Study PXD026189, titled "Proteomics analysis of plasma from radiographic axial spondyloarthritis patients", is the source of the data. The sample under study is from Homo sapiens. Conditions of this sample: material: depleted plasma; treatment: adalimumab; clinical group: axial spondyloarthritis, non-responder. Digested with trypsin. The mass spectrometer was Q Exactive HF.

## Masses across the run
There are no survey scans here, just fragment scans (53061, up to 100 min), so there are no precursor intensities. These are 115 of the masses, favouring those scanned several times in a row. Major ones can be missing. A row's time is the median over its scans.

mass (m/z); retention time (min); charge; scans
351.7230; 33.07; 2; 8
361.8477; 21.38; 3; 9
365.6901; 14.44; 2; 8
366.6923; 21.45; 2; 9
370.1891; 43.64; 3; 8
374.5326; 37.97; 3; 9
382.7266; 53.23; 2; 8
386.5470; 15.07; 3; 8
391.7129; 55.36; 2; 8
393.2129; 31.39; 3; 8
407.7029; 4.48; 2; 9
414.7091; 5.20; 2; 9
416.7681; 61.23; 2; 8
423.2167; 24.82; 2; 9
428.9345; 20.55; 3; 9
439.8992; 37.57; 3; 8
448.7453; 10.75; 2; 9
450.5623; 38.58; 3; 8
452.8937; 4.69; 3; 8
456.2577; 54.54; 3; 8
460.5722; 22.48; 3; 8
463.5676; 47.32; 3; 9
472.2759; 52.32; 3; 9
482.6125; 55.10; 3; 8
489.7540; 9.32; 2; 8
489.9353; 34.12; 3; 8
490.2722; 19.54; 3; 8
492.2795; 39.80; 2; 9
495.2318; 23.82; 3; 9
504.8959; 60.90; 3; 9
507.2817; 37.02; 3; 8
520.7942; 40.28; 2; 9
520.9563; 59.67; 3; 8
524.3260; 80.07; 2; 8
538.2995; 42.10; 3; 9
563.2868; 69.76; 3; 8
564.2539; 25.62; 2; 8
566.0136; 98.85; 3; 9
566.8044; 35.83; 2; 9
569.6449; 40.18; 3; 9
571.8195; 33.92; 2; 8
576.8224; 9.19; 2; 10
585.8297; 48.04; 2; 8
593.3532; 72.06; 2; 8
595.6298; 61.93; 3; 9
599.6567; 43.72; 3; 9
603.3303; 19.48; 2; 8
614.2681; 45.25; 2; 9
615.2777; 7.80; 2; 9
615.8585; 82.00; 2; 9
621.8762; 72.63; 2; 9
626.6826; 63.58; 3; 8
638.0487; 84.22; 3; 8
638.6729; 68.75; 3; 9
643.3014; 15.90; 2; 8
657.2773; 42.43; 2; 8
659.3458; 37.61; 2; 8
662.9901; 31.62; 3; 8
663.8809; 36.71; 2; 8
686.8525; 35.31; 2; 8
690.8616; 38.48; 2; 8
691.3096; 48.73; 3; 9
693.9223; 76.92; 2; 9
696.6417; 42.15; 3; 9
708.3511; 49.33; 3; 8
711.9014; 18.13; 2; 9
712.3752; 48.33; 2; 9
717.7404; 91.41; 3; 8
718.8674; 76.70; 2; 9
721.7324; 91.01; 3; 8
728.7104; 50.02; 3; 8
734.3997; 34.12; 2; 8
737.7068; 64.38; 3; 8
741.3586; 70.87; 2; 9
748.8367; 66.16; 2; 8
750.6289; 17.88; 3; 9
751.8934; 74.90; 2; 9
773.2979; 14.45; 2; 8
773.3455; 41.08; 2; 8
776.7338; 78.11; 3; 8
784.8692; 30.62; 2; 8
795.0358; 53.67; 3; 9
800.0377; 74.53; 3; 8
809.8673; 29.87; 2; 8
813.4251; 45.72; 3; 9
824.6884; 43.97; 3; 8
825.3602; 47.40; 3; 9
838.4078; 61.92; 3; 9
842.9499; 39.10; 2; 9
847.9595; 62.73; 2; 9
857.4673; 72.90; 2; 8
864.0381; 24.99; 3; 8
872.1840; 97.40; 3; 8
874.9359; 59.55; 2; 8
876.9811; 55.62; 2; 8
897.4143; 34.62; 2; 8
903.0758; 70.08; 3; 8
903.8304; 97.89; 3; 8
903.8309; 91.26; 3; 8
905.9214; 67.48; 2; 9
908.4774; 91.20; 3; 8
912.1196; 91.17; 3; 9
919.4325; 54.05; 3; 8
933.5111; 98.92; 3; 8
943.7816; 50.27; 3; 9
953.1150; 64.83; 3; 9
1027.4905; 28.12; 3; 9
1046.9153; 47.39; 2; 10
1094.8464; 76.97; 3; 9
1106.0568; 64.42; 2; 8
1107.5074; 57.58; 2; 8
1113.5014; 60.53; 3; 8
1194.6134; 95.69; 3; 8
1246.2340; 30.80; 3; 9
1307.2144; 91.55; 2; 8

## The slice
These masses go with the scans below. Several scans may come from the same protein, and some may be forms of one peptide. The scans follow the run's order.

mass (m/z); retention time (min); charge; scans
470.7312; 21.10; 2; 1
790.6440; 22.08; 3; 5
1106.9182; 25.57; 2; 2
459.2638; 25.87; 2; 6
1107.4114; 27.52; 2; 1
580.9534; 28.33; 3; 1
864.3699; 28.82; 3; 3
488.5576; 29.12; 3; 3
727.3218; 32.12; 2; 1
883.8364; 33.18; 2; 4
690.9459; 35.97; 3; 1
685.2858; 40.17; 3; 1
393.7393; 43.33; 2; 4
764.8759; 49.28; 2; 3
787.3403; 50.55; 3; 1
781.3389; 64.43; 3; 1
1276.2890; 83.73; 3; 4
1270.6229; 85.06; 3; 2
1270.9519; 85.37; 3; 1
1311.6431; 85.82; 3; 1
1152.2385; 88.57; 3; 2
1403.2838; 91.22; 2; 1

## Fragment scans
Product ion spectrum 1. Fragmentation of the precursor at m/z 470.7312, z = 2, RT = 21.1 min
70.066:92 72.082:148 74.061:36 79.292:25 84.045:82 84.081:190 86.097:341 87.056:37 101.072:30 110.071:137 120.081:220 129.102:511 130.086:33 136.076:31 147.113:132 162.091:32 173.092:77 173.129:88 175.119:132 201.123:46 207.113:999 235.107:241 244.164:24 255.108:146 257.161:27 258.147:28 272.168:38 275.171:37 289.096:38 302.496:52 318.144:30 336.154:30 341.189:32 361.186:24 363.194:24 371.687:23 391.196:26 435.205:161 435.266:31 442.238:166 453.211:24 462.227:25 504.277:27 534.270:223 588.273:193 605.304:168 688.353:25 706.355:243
Fragment ions: 147.113 y1; 275.171 y2; 435.205 y3; 534.270 y4; 605.304 y5; 706.355 y6; 235.107 b2; 336.154 b3; 129.102 y1-H2O; 130.086 y1-NH3; 257.161 y2-H2O; 258.147 y2-NH3; 318.144 b3-H2O; 207.113 a2; 173.092 internal-TA; 289.096 internal-C(+57.02)Q; 72.082 V immonium; 74.061 T immonium; 84.045 Q-NH3 immonium; 84.081 K-NH3 immonium; 101.072 Q immonium; 120.081 F immonium
Candidate: SFTAVC(+57.02)QK (prob. 99%)
From: Mannan-binding lectin serine protease 2 (MASP2, O00187)

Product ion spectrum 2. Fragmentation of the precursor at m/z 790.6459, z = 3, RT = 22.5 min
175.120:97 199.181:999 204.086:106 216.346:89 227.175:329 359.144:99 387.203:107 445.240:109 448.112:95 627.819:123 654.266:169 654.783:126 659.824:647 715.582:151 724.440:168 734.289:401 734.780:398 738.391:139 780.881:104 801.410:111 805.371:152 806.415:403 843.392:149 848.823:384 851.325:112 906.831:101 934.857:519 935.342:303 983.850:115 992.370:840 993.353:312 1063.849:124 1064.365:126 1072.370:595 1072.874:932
Fragment ions: 175.120 y1; 805.371 y6; 654.266 y11 2+; 734.289 y12 2+; 848.823 y14 2+; 934.857 y16 2+; 992.370 y17 2+; 1072.370 y18 2+; 227.175 b2; 387.203 b3; 983.850 y17-NH3 2+; 1063.849 y18-NH3 2+; 199.181 a2; 448.112 internal-C(+57.02)N(+0.98)GD; 1072.874 y18 2+ iso1
Candidate: LLC(+57.02)N(+0.98)GDNDC(+57.02)GDQSDEANC(+57.02)RR (prob. 25%); alternatively something else (prob. 75%)
From: Complement component C8 beta chain (C8B, P07358), if the peptide is right

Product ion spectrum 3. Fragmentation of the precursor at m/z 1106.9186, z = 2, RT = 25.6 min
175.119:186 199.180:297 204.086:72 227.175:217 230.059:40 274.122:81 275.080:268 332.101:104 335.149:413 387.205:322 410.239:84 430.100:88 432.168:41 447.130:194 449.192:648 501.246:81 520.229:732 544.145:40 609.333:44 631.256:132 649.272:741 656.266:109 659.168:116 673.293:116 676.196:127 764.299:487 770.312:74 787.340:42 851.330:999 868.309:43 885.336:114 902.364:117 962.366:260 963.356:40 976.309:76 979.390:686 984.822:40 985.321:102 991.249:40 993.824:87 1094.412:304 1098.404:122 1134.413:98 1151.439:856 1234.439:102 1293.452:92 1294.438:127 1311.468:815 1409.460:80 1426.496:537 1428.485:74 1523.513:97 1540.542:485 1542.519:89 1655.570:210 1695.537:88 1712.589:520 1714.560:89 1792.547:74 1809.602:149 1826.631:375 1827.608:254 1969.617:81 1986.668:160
Fragment ions: 175.119 y1; 335.149 y2; 449.192 y3; 520.229 y4; 649.272 y5; 764.299 y6; 851.330 y7; 979.390 y8; 1094.412 y9; 1151.439 y10; 1311.468 y11; 1426.496 y12; 1540.542 y13; 1655.570 y14; 1712.589 y15; 1826.631 y16; 1986.668 y17; 993.824 y17 2+; 227.175 b2; 387.205 b3; 501.246 b4; 673.293 b6; 787.340 b7; 902.364 b8; 1234.439 b11; 432.168 y3-NH3; 631.256 y5-H2O; 962.366 y8-NH3; 1134.413 y10-NH3; 1293.452 y11-H2O; 1294.438 y11-NH3; 1409.460 y12-NH3; 1523.513 y13-NH3; 1809.602 y16-NH3; 1969.617 y17-NH3; 984.822 y17-H2O 2+; 985.321 y17-NH3 2+; 656.266 b6-NH3; 770.312 b7-NH3; 885.336 b8-NH3; 199.180 a2; 1098.404 precursor-NH3 2+; 274.122 internal-LC(+57.02); 275.080 internal-C(+57.02)N; 332.101 internal-C(+57.02)NG; 447.130 internal-C(+57.02)NGD
Candidate: LLC(+57.02)NGDNDC(+57.02)GDQSDEANC(+57.02)R (prob. 99%)
From: Complement component C8 beta chain (C8B, P07358)

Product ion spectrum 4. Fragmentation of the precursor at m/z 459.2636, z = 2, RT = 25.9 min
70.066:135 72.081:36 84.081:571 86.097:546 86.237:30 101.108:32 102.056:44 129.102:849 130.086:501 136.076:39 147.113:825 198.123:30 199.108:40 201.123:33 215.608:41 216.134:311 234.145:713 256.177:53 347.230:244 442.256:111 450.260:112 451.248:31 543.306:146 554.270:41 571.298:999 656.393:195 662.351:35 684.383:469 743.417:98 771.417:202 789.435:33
Fragment ions: 147.113 y1; 234.145 y2; 347.230 y3; 662.351 y5; 256.177 b2; 442.256 b3; 571.298 b4; 684.383 b5; 771.417 b6; 129.102 y1-H2O; 130.086 y1-NH3; 216.134 y2-H2O; 554.270 b4-NH3; 543.306 a4; 656.393 a5; 743.417 a6; 450.260 precursor-H2O 2+; 201.123 internal-LS; 72.081 V immonium; 84.081 K-NH3 immonium; 86.097 L/I immonium; 101.108 K immonium; 102.056 E immonium
Candidate: RVWELSK (prob. 98%)
From: Antithrombin-III (SERPINC1, P01008)

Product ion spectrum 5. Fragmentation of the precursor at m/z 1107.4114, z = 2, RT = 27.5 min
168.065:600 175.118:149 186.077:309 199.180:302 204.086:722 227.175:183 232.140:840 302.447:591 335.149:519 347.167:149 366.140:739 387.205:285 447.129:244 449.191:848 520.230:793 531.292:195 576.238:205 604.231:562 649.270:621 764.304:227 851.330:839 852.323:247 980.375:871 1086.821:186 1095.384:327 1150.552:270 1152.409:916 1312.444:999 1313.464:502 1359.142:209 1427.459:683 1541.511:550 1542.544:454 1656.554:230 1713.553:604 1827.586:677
Against scan 3, this peptide measures about 0.99 Da heavier. Shared peaks include scan 3's b3, y1, y2, y3, y4, y5, y6 and y7. Moved by the same mass: scan 3's y8 to 980.375, y9 to 1095.384, y10 to 1152.409, y11 to 1312.444, y12 to 1427.459.
Fragment ions: 175.118 y1; 335.149 y2; 449.191 y3; 520.230 y4; 649.270 y5; 764.304 y6; 851.330 y7; 980.375 y8; 1095.384 y9; 1152.409 y10; 1312.444 y11; 1427.459 y12; 1541.511 y13; 1656.554 y14; 1713.553 y15; 1827.586 y16; 227.175 b2; 387.205 b3; 199.180 a2; 447.129 internal-C(+57.02)NGD
Candidate: LLC(+57.02)NGDNDC(+57.02)GDQ(+0.98)SDEANC(+57.02)R (prob. 98%)
From: Complement component C8 beta chain (C8B, P07358)

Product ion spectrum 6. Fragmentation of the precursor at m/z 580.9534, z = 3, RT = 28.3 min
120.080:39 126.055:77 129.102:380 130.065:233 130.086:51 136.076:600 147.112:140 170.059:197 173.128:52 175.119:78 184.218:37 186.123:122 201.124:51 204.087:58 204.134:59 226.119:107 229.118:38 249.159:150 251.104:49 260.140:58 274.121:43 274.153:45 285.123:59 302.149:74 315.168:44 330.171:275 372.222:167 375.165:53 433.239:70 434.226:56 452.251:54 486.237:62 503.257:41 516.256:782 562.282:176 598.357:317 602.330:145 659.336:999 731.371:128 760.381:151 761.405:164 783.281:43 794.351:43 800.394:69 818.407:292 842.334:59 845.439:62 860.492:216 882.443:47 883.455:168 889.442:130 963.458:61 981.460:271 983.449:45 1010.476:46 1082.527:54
Fragment ions: 147.112 y1; 204.134 y2; 433.239 y4; 562.282 y5; 659.336 y6; 330.171 y6 2+; 760.381 y7; 1010.476 y9; 503.257 b4; 602.330 b5; 731.371 b6; 818.407 b7; 981.460 b8; 129.102 y1-H2O; 130.086 y1-NH3; 186.123 y2-H2O; 315.168 y3-NH3; 486.237 b4-NH3; 800.394 b7-H2O; 963.458 b8-H2O; 201.124 internal-VE-CO; 229.118 internal-VE; 251.104 internal-SY; 375.165 internal-PYN; 136.076 Y immonium
Candidate: KPYNVESYTPQ(+0.98)TQGK (prob. 70%); alternatively KPYNVESYTPQTQ(+0.98)GK (prob. 25%)
From: Complement component C8 beta chain (C8B, P07358)

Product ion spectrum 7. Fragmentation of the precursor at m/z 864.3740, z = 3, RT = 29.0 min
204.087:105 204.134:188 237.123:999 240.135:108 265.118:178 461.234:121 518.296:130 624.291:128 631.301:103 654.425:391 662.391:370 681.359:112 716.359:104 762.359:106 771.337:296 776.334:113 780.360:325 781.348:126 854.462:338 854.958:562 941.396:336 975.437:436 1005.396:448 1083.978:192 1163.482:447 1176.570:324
Fragment ions: 204.134 y2; 461.234 y4; 624.291 y5; 771.337 y6; 1005.396 y8; 1163.482 y10; 518.296 b4; 681.359 b5; 941.396 y8-CH4SO; 240.135 b2-H2O
Candidate: KELFYKADGESC(+57.02)SASM(+15.99)M(+15.99)YQEGK (prob. 90%)
From: Antithrombin-III (SERPINC1, P01008)

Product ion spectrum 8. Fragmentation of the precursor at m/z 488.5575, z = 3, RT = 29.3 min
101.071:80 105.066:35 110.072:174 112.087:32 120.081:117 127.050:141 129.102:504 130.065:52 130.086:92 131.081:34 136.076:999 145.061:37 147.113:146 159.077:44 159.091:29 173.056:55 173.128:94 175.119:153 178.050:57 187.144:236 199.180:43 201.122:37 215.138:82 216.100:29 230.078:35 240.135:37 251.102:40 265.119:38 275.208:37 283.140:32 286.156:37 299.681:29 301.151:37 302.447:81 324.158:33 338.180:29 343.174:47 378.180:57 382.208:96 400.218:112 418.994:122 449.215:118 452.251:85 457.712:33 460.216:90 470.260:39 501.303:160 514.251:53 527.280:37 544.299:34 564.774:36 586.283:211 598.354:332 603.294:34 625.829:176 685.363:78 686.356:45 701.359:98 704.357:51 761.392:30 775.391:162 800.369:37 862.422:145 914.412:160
Fragment ions: 147.113 y1; 378.180 y3; 449.215 y4; 586.283 y5; 343.174 y6 2+; 800.369 y7; 914.412 y8; 457.712 y8 2+; 514.251 y9 2+; 564.774 y10 2+; 173.056 b2; 129.102 y1-H2O; 130.086 y1-NH3; 201.122 y2-NH3; 145.061 a2; 110.072 H immonium; 136.076 Y immonium
Candidate: GDYTLNN(+0.98)VHAC(+57.02)AK (prob. 90%); alternatively GDYTLN(+0.98)NVHAC(+57.02)AK (prob. 5%)
From: Complement component C8 beta chain (C8B, P07358)

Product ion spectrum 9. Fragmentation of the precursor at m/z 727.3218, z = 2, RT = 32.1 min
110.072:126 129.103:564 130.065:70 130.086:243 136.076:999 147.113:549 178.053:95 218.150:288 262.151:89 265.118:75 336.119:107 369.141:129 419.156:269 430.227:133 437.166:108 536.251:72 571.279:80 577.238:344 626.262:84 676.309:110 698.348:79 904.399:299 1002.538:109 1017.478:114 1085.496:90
Fragment ions: 147.113 y1; 218.150 y2; 369.141 y3; 577.238 y5; 676.309 y6; 904.399 y8; 1017.478 y9; 336.119 b3; 437.166 b4; 1085.496 b10; 129.103 y1-H2O; 130.086 y1-NH3; 419.156 b4-H2O; 265.118 internal-YT; 110.072 H immonium; 136.076 Y immonium
Candidate: GDYTLNNVHAC(+47.98)AK (prob. 90%)
From: Complement component C8 beta chain (C8B, P07358)

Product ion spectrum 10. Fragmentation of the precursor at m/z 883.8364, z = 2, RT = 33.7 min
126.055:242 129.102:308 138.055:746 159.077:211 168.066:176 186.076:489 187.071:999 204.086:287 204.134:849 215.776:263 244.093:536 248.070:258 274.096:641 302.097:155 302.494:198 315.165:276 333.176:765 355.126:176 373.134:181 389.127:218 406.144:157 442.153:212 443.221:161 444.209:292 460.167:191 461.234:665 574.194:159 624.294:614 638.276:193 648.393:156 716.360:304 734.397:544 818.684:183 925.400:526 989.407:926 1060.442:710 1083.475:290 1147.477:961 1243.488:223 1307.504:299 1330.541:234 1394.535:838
Relative to scan 7, the neutral mass is about 824.44 Da lighter. Shared peaks include that scan's y2, y4 and y5.
Fragment ions: 204.134 y2; 333.176 y3; 461.234 y4; 624.294 y5; 989.407 y8; 1060.442 y9; 1147.477 y10; 1307.504 y11; 1394.535 y12; 187.071 b2; 244.093 b3; 373.134 b4; 460.167 b5; 129.102 y1-H2O; 315.165 y3-H2O; 443.221 y4-H2O; 444.209 y4-NH3; 925.400 y8-CH4SO; 1083.475 y10-CH4SO; 1330.541 y12-CH4SO; 355.126 b4-H2O; 442.153 b5-H2O; 159.077 a2; 248.070 internal-SC(+57.02); 302.097 internal-DGE; 389.127 internal-DGES
Candidate: ADGESC(+57.02)SASM(+15.99)MYQEGK (prob. 75%); alternatively ADGESC(+57.02)SASMM(+15.99)YQEGK (prob. 25%)
From: Antithrombin-III (SERPINC1, P01008)

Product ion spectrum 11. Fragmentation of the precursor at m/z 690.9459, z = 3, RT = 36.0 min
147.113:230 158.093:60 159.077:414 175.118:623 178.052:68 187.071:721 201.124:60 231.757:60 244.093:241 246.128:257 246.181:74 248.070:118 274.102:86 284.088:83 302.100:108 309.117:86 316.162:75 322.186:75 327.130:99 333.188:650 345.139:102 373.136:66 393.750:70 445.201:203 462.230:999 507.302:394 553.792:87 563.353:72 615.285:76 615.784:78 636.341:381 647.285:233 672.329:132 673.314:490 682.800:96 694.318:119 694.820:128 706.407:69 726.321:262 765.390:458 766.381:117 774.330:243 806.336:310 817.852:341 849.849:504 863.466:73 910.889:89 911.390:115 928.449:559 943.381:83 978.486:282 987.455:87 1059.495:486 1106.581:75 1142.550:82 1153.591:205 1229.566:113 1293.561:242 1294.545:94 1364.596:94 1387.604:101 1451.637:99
Fragment ions: 175.118 y1; 322.186 y2; 507.302 y4; 636.341 y5; 765.390 y6; 928.449 y7; 1059.495 y8; 1293.561 y10; 647.285 y10 2+; 1364.596 y11; 682.800 y11 2+; 1451.637 y12; 726.321 y12 2+; 806.336 y13 2+; 849.849 y14 2+; 187.071 b2; 244.093 b3; 373.136 b4; 158.093 y1-NH3; 1229.566 y10-CH4SO; 615.285 y10-CH4SO 2+; 694.318 y12-CH4SO 2+; 774.330 y13-CH4SO 2+; 817.852 y14-CH4SO 2+; 159.077 a2; 345.139 a4; 248.070 internal-SC(+57.02); 274.102 internal-GES; 284.088 internal-DGE-H2O; 302.100 internal-DGE; 615.784 y10-CH4SO 2+ iso1; 694.820 y12-CH4SO 2+ iso1
Candidate: ADGESC(+57.02)SASM(+15.99)MYQ(+0.98)EGKFR (prob. 95%)
From: Antithrombin-III (SERPINC1, P01008)

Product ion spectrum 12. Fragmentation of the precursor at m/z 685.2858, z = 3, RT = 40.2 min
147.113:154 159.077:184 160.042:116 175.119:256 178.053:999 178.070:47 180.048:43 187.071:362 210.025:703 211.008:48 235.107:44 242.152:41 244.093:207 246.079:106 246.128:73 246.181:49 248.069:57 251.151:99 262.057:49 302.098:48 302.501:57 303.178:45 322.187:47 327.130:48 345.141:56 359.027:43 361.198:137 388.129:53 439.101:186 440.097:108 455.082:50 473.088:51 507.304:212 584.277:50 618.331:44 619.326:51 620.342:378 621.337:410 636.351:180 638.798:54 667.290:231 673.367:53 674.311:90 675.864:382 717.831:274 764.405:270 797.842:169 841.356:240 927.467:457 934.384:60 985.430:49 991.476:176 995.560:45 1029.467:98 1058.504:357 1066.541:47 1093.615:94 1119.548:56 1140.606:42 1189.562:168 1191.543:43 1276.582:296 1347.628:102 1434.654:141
Compared with scan 11, this peptide measures about 16.98 Da lighter. Shared peaks include scan 11's b2, b3, y1, y2, y4 and y5. Moved by the same mass, divided by the ion's charge: that scan's y10 to 1276.582, y10 2+ to 638.798, y11 to 1347.628, y11 2+ to 674.311, y12 to 1434.654.
Fragment ions: 175.119 y1; 322.187 y2; 507.304 y4; 636.351 y5; 764.405 y6; 927.467 y7; 1058.504 y8; 1189.562 y9; 1276.582 y10; 638.798 y10 2+; 1347.628 y11; 674.311 y11 2+; 1434.654 y12; 717.831 y12 2+; 797.842 y13 2+; 841.356 y14 2+; 934.384 y16 2+; 187.071 b2; 244.093 b3; 618.331 y5-H2O; 619.326 y5-NH3; 159.077 a2; 248.069 internal-SC(+57.02); 302.098 internal-DGE
Candidate: ADGESC(+57.02)SASMMYQEGKFR (prob. 99%)
From: Antithrombin-III (SERPINC1, P01008)

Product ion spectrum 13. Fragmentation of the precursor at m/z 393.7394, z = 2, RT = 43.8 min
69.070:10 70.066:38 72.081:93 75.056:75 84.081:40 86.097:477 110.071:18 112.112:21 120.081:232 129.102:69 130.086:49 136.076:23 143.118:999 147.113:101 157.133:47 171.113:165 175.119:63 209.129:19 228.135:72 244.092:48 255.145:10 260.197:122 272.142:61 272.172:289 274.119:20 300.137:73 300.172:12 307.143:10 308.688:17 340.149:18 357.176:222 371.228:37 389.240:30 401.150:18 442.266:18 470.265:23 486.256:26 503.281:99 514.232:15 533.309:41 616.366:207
Fragment ions: 147.113 y1; 260.197 y2; 389.240 y3; 503.281 y4; 616.366 y5; 308.688 y5 2+; 171.113 b2; 129.102 y1-H2O; 130.086 y1-NH3; 371.228 y3-H2O; 486.256 y4-NH3; 300.172 y5-NH3 2+; 143.118 a2; 228.135 internal-LN; 244.092 internal-NE; 357.176 internal-LNE; 84.081 K-NH3 immonium; 86.097 L/I immonium
Candidate: GILNEIK (prob. 90%)
From: Complement component C8 beta chain (C8B, P07358) (or a close relative)

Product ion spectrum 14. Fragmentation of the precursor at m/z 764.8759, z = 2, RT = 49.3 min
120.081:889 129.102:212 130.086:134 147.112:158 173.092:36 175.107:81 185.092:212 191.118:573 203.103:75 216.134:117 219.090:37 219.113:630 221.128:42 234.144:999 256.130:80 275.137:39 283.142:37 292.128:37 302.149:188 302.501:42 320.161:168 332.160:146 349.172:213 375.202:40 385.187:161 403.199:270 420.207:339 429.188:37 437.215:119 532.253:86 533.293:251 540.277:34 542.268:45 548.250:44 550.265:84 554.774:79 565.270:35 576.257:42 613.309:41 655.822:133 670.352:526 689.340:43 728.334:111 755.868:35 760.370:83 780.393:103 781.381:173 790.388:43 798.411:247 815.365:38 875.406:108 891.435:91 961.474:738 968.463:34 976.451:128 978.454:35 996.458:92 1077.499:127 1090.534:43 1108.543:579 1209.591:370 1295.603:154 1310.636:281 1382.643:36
Fragment ions: 147.112 y1; 234.144 y2; 349.172 y3; 420.207 y4; 533.293 y5; 670.352 y6; 798.411 y7; 961.474 y8; 1108.543 y9; 554.774 y9 2+; 1209.591 y10; 1310.636 y11; 655.822 y11 2+; 219.113 b2; 320.161 b3; 996.458 b8; 1295.603 b11; 1382.643 b12; 129.102 y1-H2O; 130.086 y1-NH3; 216.134 y2-H2O; 780.393 y7-H2O; 781.381 y7-NH3; 1090.534 y9-H2O; 302.149 b3-H2O; 403.199 b4-H2O; 550.265 b5-H2O; 978.454 b8-H2O; 191.118 a2; 968.463 a8; 755.868 precursor-H2O 2+; 173.092 internal-AT; 175.107 internal-TT-CO; 185.092 internal-TT-H2O; 203.103 internal-TT; 292.128 internal-YQ; 429.188 internal-YQH; 437.215 internal-HLAD; 576.257 internal-FYQH; 120.081 F immonium
Candidate: FATTFYQHLADSK (prob. 99%)
From: Antithrombin-III (SERPINC1, P01008)

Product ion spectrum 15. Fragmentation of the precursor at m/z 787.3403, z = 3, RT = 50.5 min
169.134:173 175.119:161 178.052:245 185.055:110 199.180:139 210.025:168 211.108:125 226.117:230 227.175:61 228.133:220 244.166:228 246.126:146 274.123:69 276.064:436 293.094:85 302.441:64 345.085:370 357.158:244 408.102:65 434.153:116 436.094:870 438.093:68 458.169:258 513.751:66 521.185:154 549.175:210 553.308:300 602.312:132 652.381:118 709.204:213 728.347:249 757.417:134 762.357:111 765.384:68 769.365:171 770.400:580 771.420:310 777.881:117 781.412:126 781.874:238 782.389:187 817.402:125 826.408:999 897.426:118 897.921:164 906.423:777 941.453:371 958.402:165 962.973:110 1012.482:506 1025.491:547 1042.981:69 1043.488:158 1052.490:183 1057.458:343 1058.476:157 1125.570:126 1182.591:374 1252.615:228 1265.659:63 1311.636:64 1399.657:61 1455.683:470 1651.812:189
Fragment ions: 553.308 y4; 652.381 y5; 781.412 y6; 941.453 y7; 1012.482 y8; 1125.570 y9; 1182.591 y10; 1311.636 y11; 1455.683 y13; 728.347 y13 2+; 777.881 y14 2+; 1651.812 y15; 826.408 y15 2+; 906.423 y16 2+; 962.973 y17 2+; 1042.981 y18 2+; 276.064 b2; 436.094 b3; 549.175 b4; 709.204 b5; 769.365 y14-NH3 2+; 817.402 y15-H2O 2+; 897.426 y16-H2O 2+; 408.102 a3; 521.185 a4; 246.126 internal-C(+57.02)I-CO; 274.123 internal-C(+57.02)I; 357.158 internal-C(+57.02)PV; 434.153 internal-C(+57.02)IC(+57.02); 897.921 y16-H2O 2+ iso1; 1043.488 y18 2+ iso1
Candidate: C(+57.02)DC(+57.02)IC(+57.02)PVGSQ(+0.98)GLAC(+57.02)EVSYRK (prob. 98%)
From: Complement component C8 beta chain (C8B, P07358)

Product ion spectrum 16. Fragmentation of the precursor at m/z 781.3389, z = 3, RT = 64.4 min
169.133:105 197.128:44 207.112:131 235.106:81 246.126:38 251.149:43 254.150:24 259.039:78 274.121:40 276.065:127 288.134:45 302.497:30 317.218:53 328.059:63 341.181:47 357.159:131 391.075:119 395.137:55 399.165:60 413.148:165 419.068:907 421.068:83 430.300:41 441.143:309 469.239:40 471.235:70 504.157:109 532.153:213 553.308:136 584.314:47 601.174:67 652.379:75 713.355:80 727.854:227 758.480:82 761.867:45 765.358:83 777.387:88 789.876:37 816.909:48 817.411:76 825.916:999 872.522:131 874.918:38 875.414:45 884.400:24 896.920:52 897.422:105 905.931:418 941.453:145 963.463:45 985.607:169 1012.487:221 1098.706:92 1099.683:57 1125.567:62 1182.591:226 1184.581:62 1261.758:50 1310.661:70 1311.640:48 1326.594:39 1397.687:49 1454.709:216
Fragment ions: no assignments
Candidate: unidentified

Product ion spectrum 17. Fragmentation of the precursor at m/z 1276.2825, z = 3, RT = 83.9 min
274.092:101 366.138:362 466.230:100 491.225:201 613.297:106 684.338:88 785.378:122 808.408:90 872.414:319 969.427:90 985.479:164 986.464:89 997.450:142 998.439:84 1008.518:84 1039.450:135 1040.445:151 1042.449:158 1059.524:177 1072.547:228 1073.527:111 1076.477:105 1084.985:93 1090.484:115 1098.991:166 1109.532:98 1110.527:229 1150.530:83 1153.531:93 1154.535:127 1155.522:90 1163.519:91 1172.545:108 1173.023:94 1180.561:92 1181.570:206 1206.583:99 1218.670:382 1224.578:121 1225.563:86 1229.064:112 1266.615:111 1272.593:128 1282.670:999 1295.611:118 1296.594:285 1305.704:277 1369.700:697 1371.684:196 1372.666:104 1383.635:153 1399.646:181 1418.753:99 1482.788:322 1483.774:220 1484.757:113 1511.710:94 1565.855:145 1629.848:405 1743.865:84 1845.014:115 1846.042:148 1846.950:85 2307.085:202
Fragment ions: 466.230 y4; 613.297 y5; 684.338 y6; 785.378 y7; 872.414 y8; 1072.547 y10; 1282.670 y12; 1369.700 y13; 1482.788 y14; 1629.848 y15; 997.450 b8; 1110.527 b9; 1181.570 b10; 1296.594 b11; 1383.635 b12; 1511.710 b13; 1042.449 b18 2+; 1098.991 b19 2+; 1172.545 b20 2+; 1229.064 b21 2+; 1272.593 b22 2+; 1218.670 y12-CH4SO; 1305.704 y13-CH4SO; 1565.855 y15-CH4SO; 1090.484 b19-NH3 2+; 1163.519 b20-H2O 2+
Candidate: FATTFYQ(+0.98)HLADSKNDNDNIFLSPLSISTAFAM(+15.99)TK isolated at M+1 (prob. 90%)
From: Antithrombin-III (SERPINC1, P01008)

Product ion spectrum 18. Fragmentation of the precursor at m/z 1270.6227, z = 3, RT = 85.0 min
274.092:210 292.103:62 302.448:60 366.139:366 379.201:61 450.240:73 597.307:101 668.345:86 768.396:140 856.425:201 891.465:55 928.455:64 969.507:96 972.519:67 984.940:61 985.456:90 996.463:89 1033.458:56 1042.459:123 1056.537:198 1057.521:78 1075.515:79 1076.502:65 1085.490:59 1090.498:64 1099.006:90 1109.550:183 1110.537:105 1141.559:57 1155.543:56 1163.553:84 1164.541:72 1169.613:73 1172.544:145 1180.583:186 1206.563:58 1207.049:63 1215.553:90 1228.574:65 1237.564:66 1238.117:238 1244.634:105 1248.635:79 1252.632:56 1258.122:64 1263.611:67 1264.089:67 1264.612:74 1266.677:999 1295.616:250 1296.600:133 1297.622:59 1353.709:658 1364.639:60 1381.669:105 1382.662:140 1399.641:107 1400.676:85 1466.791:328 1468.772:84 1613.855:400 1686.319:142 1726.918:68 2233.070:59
Against scan 14, this peptide measures about 2281.11 Da heavier. The peaks in common include that scan's b8, b11 and b12.
Fragment ions: 379.201 y3; 450.240 y4; 597.307 y5; 668.345 y6; 856.425 y8; 969.507 y9; 1056.537 y10; 1169.613 y11; 1266.677 y12; 1353.709 y13; 1466.791 y14; 1613.855 y15; 1726.918 y16; 1258.122 y23 2+; 996.463 b8; 1109.550 b9; 1180.583 b10; 1295.616 b11; 1382.662 b12; 984.940 b17 2+; 1042.459 b18 2+; 1099.006 b19 2+; 1172.544 b20 2+; 1141.559 y21-H2O 2+; 1686.319 y30-H2O 2+; 1163.553 b10-NH3; 1364.639 b12-H2O; 1033.458 b18-H2O 2+; 1090.498 b19-NH3 2+; 1264.089 b22-NH3 2+; 1264.612 precursor-H2O 3+
Candidate: FATTFYQHLADSKNDNDN(+0.98)IFLSPLSISTAFAMTK (prob. 60%); alternatively FATTFYQHLADSKNDN(+0.98)DNIFLSPLSISTAFAMTK (prob. 15%); alternatively FATTFYQHLADSKN(+0.98)DNDNIFLSPLSISTAFAMTK (prob. 15%)
From: Antithrombin-III (SERPINC1, P01008)

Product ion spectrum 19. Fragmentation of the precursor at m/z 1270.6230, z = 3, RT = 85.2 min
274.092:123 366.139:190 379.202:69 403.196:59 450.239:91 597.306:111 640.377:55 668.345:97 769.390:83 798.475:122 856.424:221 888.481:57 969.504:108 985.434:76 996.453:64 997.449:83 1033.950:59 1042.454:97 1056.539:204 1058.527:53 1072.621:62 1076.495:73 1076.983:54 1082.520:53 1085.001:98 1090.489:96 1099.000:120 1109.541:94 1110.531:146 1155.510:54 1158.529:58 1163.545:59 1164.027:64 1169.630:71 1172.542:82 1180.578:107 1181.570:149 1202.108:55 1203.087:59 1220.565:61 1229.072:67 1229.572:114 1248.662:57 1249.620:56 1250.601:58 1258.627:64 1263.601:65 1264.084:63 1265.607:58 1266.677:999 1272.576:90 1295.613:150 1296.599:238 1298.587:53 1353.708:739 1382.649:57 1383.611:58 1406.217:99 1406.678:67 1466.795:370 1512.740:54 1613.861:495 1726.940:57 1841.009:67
Fragment ions: 379.202 y3; 450.239 y4; 597.306 y5; 668.345 y6; 769.390 y7; 856.424 y8; 969.504 y9; 1056.539 y10; 1169.630 y11; 1266.677 y12; 1353.708 y13; 1466.795 y14; 1613.861 y15; 1726.940 y16; 1841.009 y17; 997.449 b8; 1110.531 b9; 1181.570 b10; 1296.599 b11; 1383.611 b12; 985.434 b17 2+; 1042.454 b18 2+; 1099.000 b19 2+; 1172.542 b20 2+; 1229.072 b21 2+; 1272.576 b22 2+; 1248.662 y12-H2O; 403.196 b4-H2O; 1163.545 b10-H2O; 1033.950 b18-NH3 2+; 1090.489 b19-NH3 2+; 1164.027 b20-NH3 2+; 1220.565 b21-NH3 2+; 1263.601 b22-H2O 2+; 1264.084 b22-NH3 2+; 1229.572 b21 2+ iso1
Candidate: FATTFYQ(+0.98)HLADSKNDNDNIFLSPLSISTAFAMTK (prob. 45%); alternatively FATTFYQHLADSKN(+0.98)DNDNIFLSPLSISTAFAMTK (prob. 25%); alternatively FATTFYQHLADSKNDN(+0.98)DNIFLSPLSISTAFAMTK (prob. 20%)
From: Antithrombin-III (SERPINC1, P01008)

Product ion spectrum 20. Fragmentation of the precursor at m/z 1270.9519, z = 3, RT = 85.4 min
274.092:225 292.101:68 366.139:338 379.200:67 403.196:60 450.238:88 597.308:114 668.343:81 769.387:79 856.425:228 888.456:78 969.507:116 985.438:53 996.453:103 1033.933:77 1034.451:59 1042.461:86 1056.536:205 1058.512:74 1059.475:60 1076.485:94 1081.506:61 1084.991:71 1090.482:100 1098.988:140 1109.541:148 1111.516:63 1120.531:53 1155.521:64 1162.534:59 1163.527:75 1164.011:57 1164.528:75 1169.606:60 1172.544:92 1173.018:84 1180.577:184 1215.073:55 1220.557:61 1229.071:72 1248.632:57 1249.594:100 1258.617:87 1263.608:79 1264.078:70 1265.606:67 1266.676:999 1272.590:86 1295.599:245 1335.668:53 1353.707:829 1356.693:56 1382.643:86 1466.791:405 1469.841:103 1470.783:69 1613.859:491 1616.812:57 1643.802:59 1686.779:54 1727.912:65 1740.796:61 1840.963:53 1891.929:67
Fragment ions: 379.200 y3; 450.238 y4; 597.308 y5; 668.343 y6; 769.387 y7; 856.425 y8; 969.507 y9; 1056.536 y10; 1169.606 y11; 1266.676 y12; 1353.707 y13; 1466.791 y14; 1613.859 y15; 1840.963 y17; 996.453 b8; 1109.541 b9; 1180.577 b10; 1295.599 b11; 1382.643 b12; 1740.796 b15; 985.438 b17 2+; 1042.461 b18 2+; 1098.988 b19 2+; 1172.544 b20 2+; 1229.071 b21 2+; 1272.590 b22 2+; 1249.594 y23-NH3 2+; 403.196 b4-H2O; 1033.933 b18-NH3 2+; 1090.482 b19-NH3 2+; 1163.527 b20-H2O 2+; 1164.011 b20-NH3 2+; 1220.557 b21-NH3 2+; 1264.078 b22-NH3 2+
Candidate: FATTFYQHLADSKN(+0.98)DNDNIFLSPLSISTAFAMTK isolated at M+1 (prob. 90%)
From: Antithrombin-III (SERPINC1, P01008)

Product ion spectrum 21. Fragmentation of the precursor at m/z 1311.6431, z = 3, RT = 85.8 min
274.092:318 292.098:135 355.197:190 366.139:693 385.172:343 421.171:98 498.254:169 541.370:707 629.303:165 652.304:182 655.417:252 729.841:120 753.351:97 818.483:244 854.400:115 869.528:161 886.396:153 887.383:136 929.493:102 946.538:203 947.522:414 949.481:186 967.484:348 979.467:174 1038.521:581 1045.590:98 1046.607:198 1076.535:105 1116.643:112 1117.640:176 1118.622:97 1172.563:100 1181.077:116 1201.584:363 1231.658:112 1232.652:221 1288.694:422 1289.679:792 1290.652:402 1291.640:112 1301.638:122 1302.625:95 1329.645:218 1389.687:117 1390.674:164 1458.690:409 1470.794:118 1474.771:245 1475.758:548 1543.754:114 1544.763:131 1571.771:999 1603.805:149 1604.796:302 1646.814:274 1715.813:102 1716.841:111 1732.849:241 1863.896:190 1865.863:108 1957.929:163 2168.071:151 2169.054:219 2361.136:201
Fragment ions: 541.370 y5; 655.417 y6; 818.483 y7; 947.522 y8; 1232.652 y11; 1289.679 y12; 1475.758 y13; 1604.796 y14; 1732.849 y15; 1863.896 y16; 2361.136 y21; 1181.077 y21 2+; 652.304 b7; 753.351 b8; 854.400 b9; 967.484 b10; 1038.521 b11; 1201.584 b12; 1329.645 b13; 1458.690 b14; 729.841 b14 2+; 1571.771 b15; 1715.813 y15-NH3; 1172.563 y21-NH3 2+; 949.481 b10-H2O; 385.172 internal-PTAD; 421.171 internal-YQE; 498.254 internal-PTADL
Candidate: GGASEHITTLAYQELPTADLMQEWGDAVQ(+0.98)YNPAIIK isolated at M+1 (prob. 65%); alternatively GGASEHITTLAYQELPTADLMQ(+0.98)EWGDAVQYNPAIIK isolated at M+1 (prob. 25%)
From: Complement component C8 beta chain (C8B, P07358)

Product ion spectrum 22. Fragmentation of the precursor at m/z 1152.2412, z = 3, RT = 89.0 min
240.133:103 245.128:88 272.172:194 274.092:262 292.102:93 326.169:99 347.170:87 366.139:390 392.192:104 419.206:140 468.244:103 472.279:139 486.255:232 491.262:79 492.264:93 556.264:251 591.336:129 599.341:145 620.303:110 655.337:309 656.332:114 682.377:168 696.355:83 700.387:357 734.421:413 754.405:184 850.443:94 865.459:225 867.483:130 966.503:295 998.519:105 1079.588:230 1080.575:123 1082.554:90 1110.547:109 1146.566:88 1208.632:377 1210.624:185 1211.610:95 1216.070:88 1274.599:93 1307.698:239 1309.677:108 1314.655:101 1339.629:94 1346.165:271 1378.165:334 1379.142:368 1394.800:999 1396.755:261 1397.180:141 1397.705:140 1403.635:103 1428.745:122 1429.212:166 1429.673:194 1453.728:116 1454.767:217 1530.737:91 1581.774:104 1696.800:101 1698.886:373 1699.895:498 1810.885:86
Fragment ions: 272.172 y2; 419.206 y3; 556.264 y4; 655.337 y5; 754.405 y6; 867.483 y7; 998.519 y8; 1274.599 y10; 1403.635 y11; 1378.165 y22 2+; 486.255 b4; 599.341 b5; 700.387 b6; 492.264 y4-CH4SO; 591.336 y5-CH4SO; 491.262 y8-NH3 2+; 1581.774 y13-CH4SO; 1696.800 y14-CH4SO; 1346.165 y22-CH4SO 2+; 468.244 b4-H2O; 682.377 b6-H2O; 1082.554 b18-NH3 2+; 1146.566 precursor-NH3 3+; 326.169 internal-PEV; 472.279 internal-KELT; 696.355 internal-PEVLQE
Candidate: VEKELTPEVLQEWLDELEEM(+15.99)MLVVHM(+15.99)PR (prob. 80%); alternatively VEKELTPEVLQEWLDELEEMM(+15.99)LVVHM(+15.99)PR (prob. 10%)
From: Antithrombin-III (SERPINC1, P01008)

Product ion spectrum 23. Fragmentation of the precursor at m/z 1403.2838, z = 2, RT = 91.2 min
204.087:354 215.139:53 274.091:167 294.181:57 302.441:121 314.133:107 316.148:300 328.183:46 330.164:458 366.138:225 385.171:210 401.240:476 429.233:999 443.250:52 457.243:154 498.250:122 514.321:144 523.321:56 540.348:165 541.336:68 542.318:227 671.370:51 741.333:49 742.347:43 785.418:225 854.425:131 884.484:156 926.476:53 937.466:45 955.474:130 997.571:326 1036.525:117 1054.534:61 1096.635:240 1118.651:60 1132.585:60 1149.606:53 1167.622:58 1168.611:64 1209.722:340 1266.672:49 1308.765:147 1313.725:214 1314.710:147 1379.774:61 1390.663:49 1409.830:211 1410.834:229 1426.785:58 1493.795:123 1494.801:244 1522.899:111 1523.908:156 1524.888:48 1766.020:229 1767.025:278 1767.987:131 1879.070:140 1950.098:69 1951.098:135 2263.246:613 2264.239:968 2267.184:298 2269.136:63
Fragment ions: 294.181 y2; 457.243 y3; 671.370 y5; 785.418 y6; 884.484 y7; 997.571 y8; 1096.635 y9; 1209.722 y10; 1409.830 y12; 1522.899 y13; 1766.020 y15; 1879.070 y16; 1950.098 y17; 2263.246 y20; 215.139 b2; 330.164 b3; 429.233 b4; 542.318 b5; 926.476 b9; 401.240 a4; 514.321 a5; 314.133 internal-PSE; 316.148 internal-TDV; 328.183 internal-DVI; 385.171 internal-PSEA; 443.250 internal-ELTV; 498.250 internal-PSEAI; 1410.834 y12 iso1; 1523.908 y13 iso1; 1767.025 y15 iso1; 1951.098 y17 iso1; 2264.239 y20 iso1
Candidate: ITDVIPSEAINELTVLVLVNTIYFK isolated at M+1 (prob. 80%); alternatively ITDVIPSEAIN(+0.98)ELTVLVLVNTIYFK (prob. 5%); alternatively something else (prob. 15%)
From: Antithrombin-III (SERPINC1, P01008)

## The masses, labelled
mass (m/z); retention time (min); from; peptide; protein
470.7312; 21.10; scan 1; SFTAVC(+57.02)QK; MASP2
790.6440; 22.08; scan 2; LLC(+57.02)N(+0.98)GDNDC(+57.02)GDQSDEANC(+57.02)RR (only a guess); C8B, if the peptide is right
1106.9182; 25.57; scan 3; LLC(+57.02)NGDNDC(+57.02)GDQSDEANC(+57.02)R; C8B
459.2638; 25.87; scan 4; RVWELSK; SERPINC1
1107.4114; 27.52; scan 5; LLC(+57.02)NGDNDC(+57.02)GDQ(+0.98)SDEANC(+57.02)R; C8B
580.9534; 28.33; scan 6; KPYNVESYTPQ(+0.98)TQGK (site uncertain); C8B
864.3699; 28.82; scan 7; KELFYKADGESC(+57.02)SASM(+15.99)M(+15.99)YQEGK; SERPINC1
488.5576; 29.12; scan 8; GDYTLNN(+0.98)VHAC(+57.02)AK (site uncertain); C8B
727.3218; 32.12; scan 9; GDYTLNNVHAC(+47.98)AK; C8B
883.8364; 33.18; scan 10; ADGESC(+57.02)SASM(+15.99)MYQEGK (site uncertain); SERPINC1
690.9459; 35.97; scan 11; ADGESC(+57.02)SASM(+15.99)MYQ(+0.98)EGKFR; SERPINC1
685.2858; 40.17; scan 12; ADGESC(+57.02)SASMMYQEGKFR; SERPINC1
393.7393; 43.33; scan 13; GILNEIK; C8B (or a close relative)
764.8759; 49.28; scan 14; FATTFYQHLADSK; SERPINC1
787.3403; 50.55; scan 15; C(+57.02)DC(+57.02)IC(+57.02)PVGSQ(+0.98)GLAC(+57.02)EVSYRK; C8B
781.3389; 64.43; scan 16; unassigned; -
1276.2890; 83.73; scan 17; FATTFYQ(+0.98)HLADSKNDNDNIFLSPLSISTAFAM(+15.99)TK isolated at M+1; SERPINC1
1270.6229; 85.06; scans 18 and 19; FATTFYQHLADSKNDNDN(+0.98)IFLSPLSISTAFAMTK (site uncertain); SERPINC1
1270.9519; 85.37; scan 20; FATTFYQHLADSKN(+0.98)DNDNIFLSPLSISTAFAMTK isolated at M+1; SERPINC1
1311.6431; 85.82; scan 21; GGASEHITTLAYQELPTADLMQEWGDAVQ(+0.98)YNPAIIK isolated at M+1 (uncertain); C8B
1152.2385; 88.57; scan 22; VEKELTPEVLQEWLDELEEM(+15.99)MLVVHM(+15.99)PR (site uncertain); SERPINC1
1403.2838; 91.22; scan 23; ITDVIPSEAINELTVLVLVNTIYFK isolated at M+1 (uncertain); SERPINC1

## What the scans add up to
- Scans 3, 5, 6, 8, 9, 13, 15 and 21: 6 peptides of Complement component C8 beta chain (C8B, P07358). These scans cover residues 138-156, 212-226, 368-380, 405-411, 429-464 and 521-540 of its 591 residues. 1 of the peptides could also come from a close relative. Scan 2 may belong here too.
- Scans 4, 7, 10, 11, 12, 14, 17, 18, 19, 20, 22 and 23: 8 peptides of Antithrombin-III (SERPINC1, P01008). These scans cover residues 79-85, 90-123, 230-254, 268-291 and 327-354 of its 464 residues.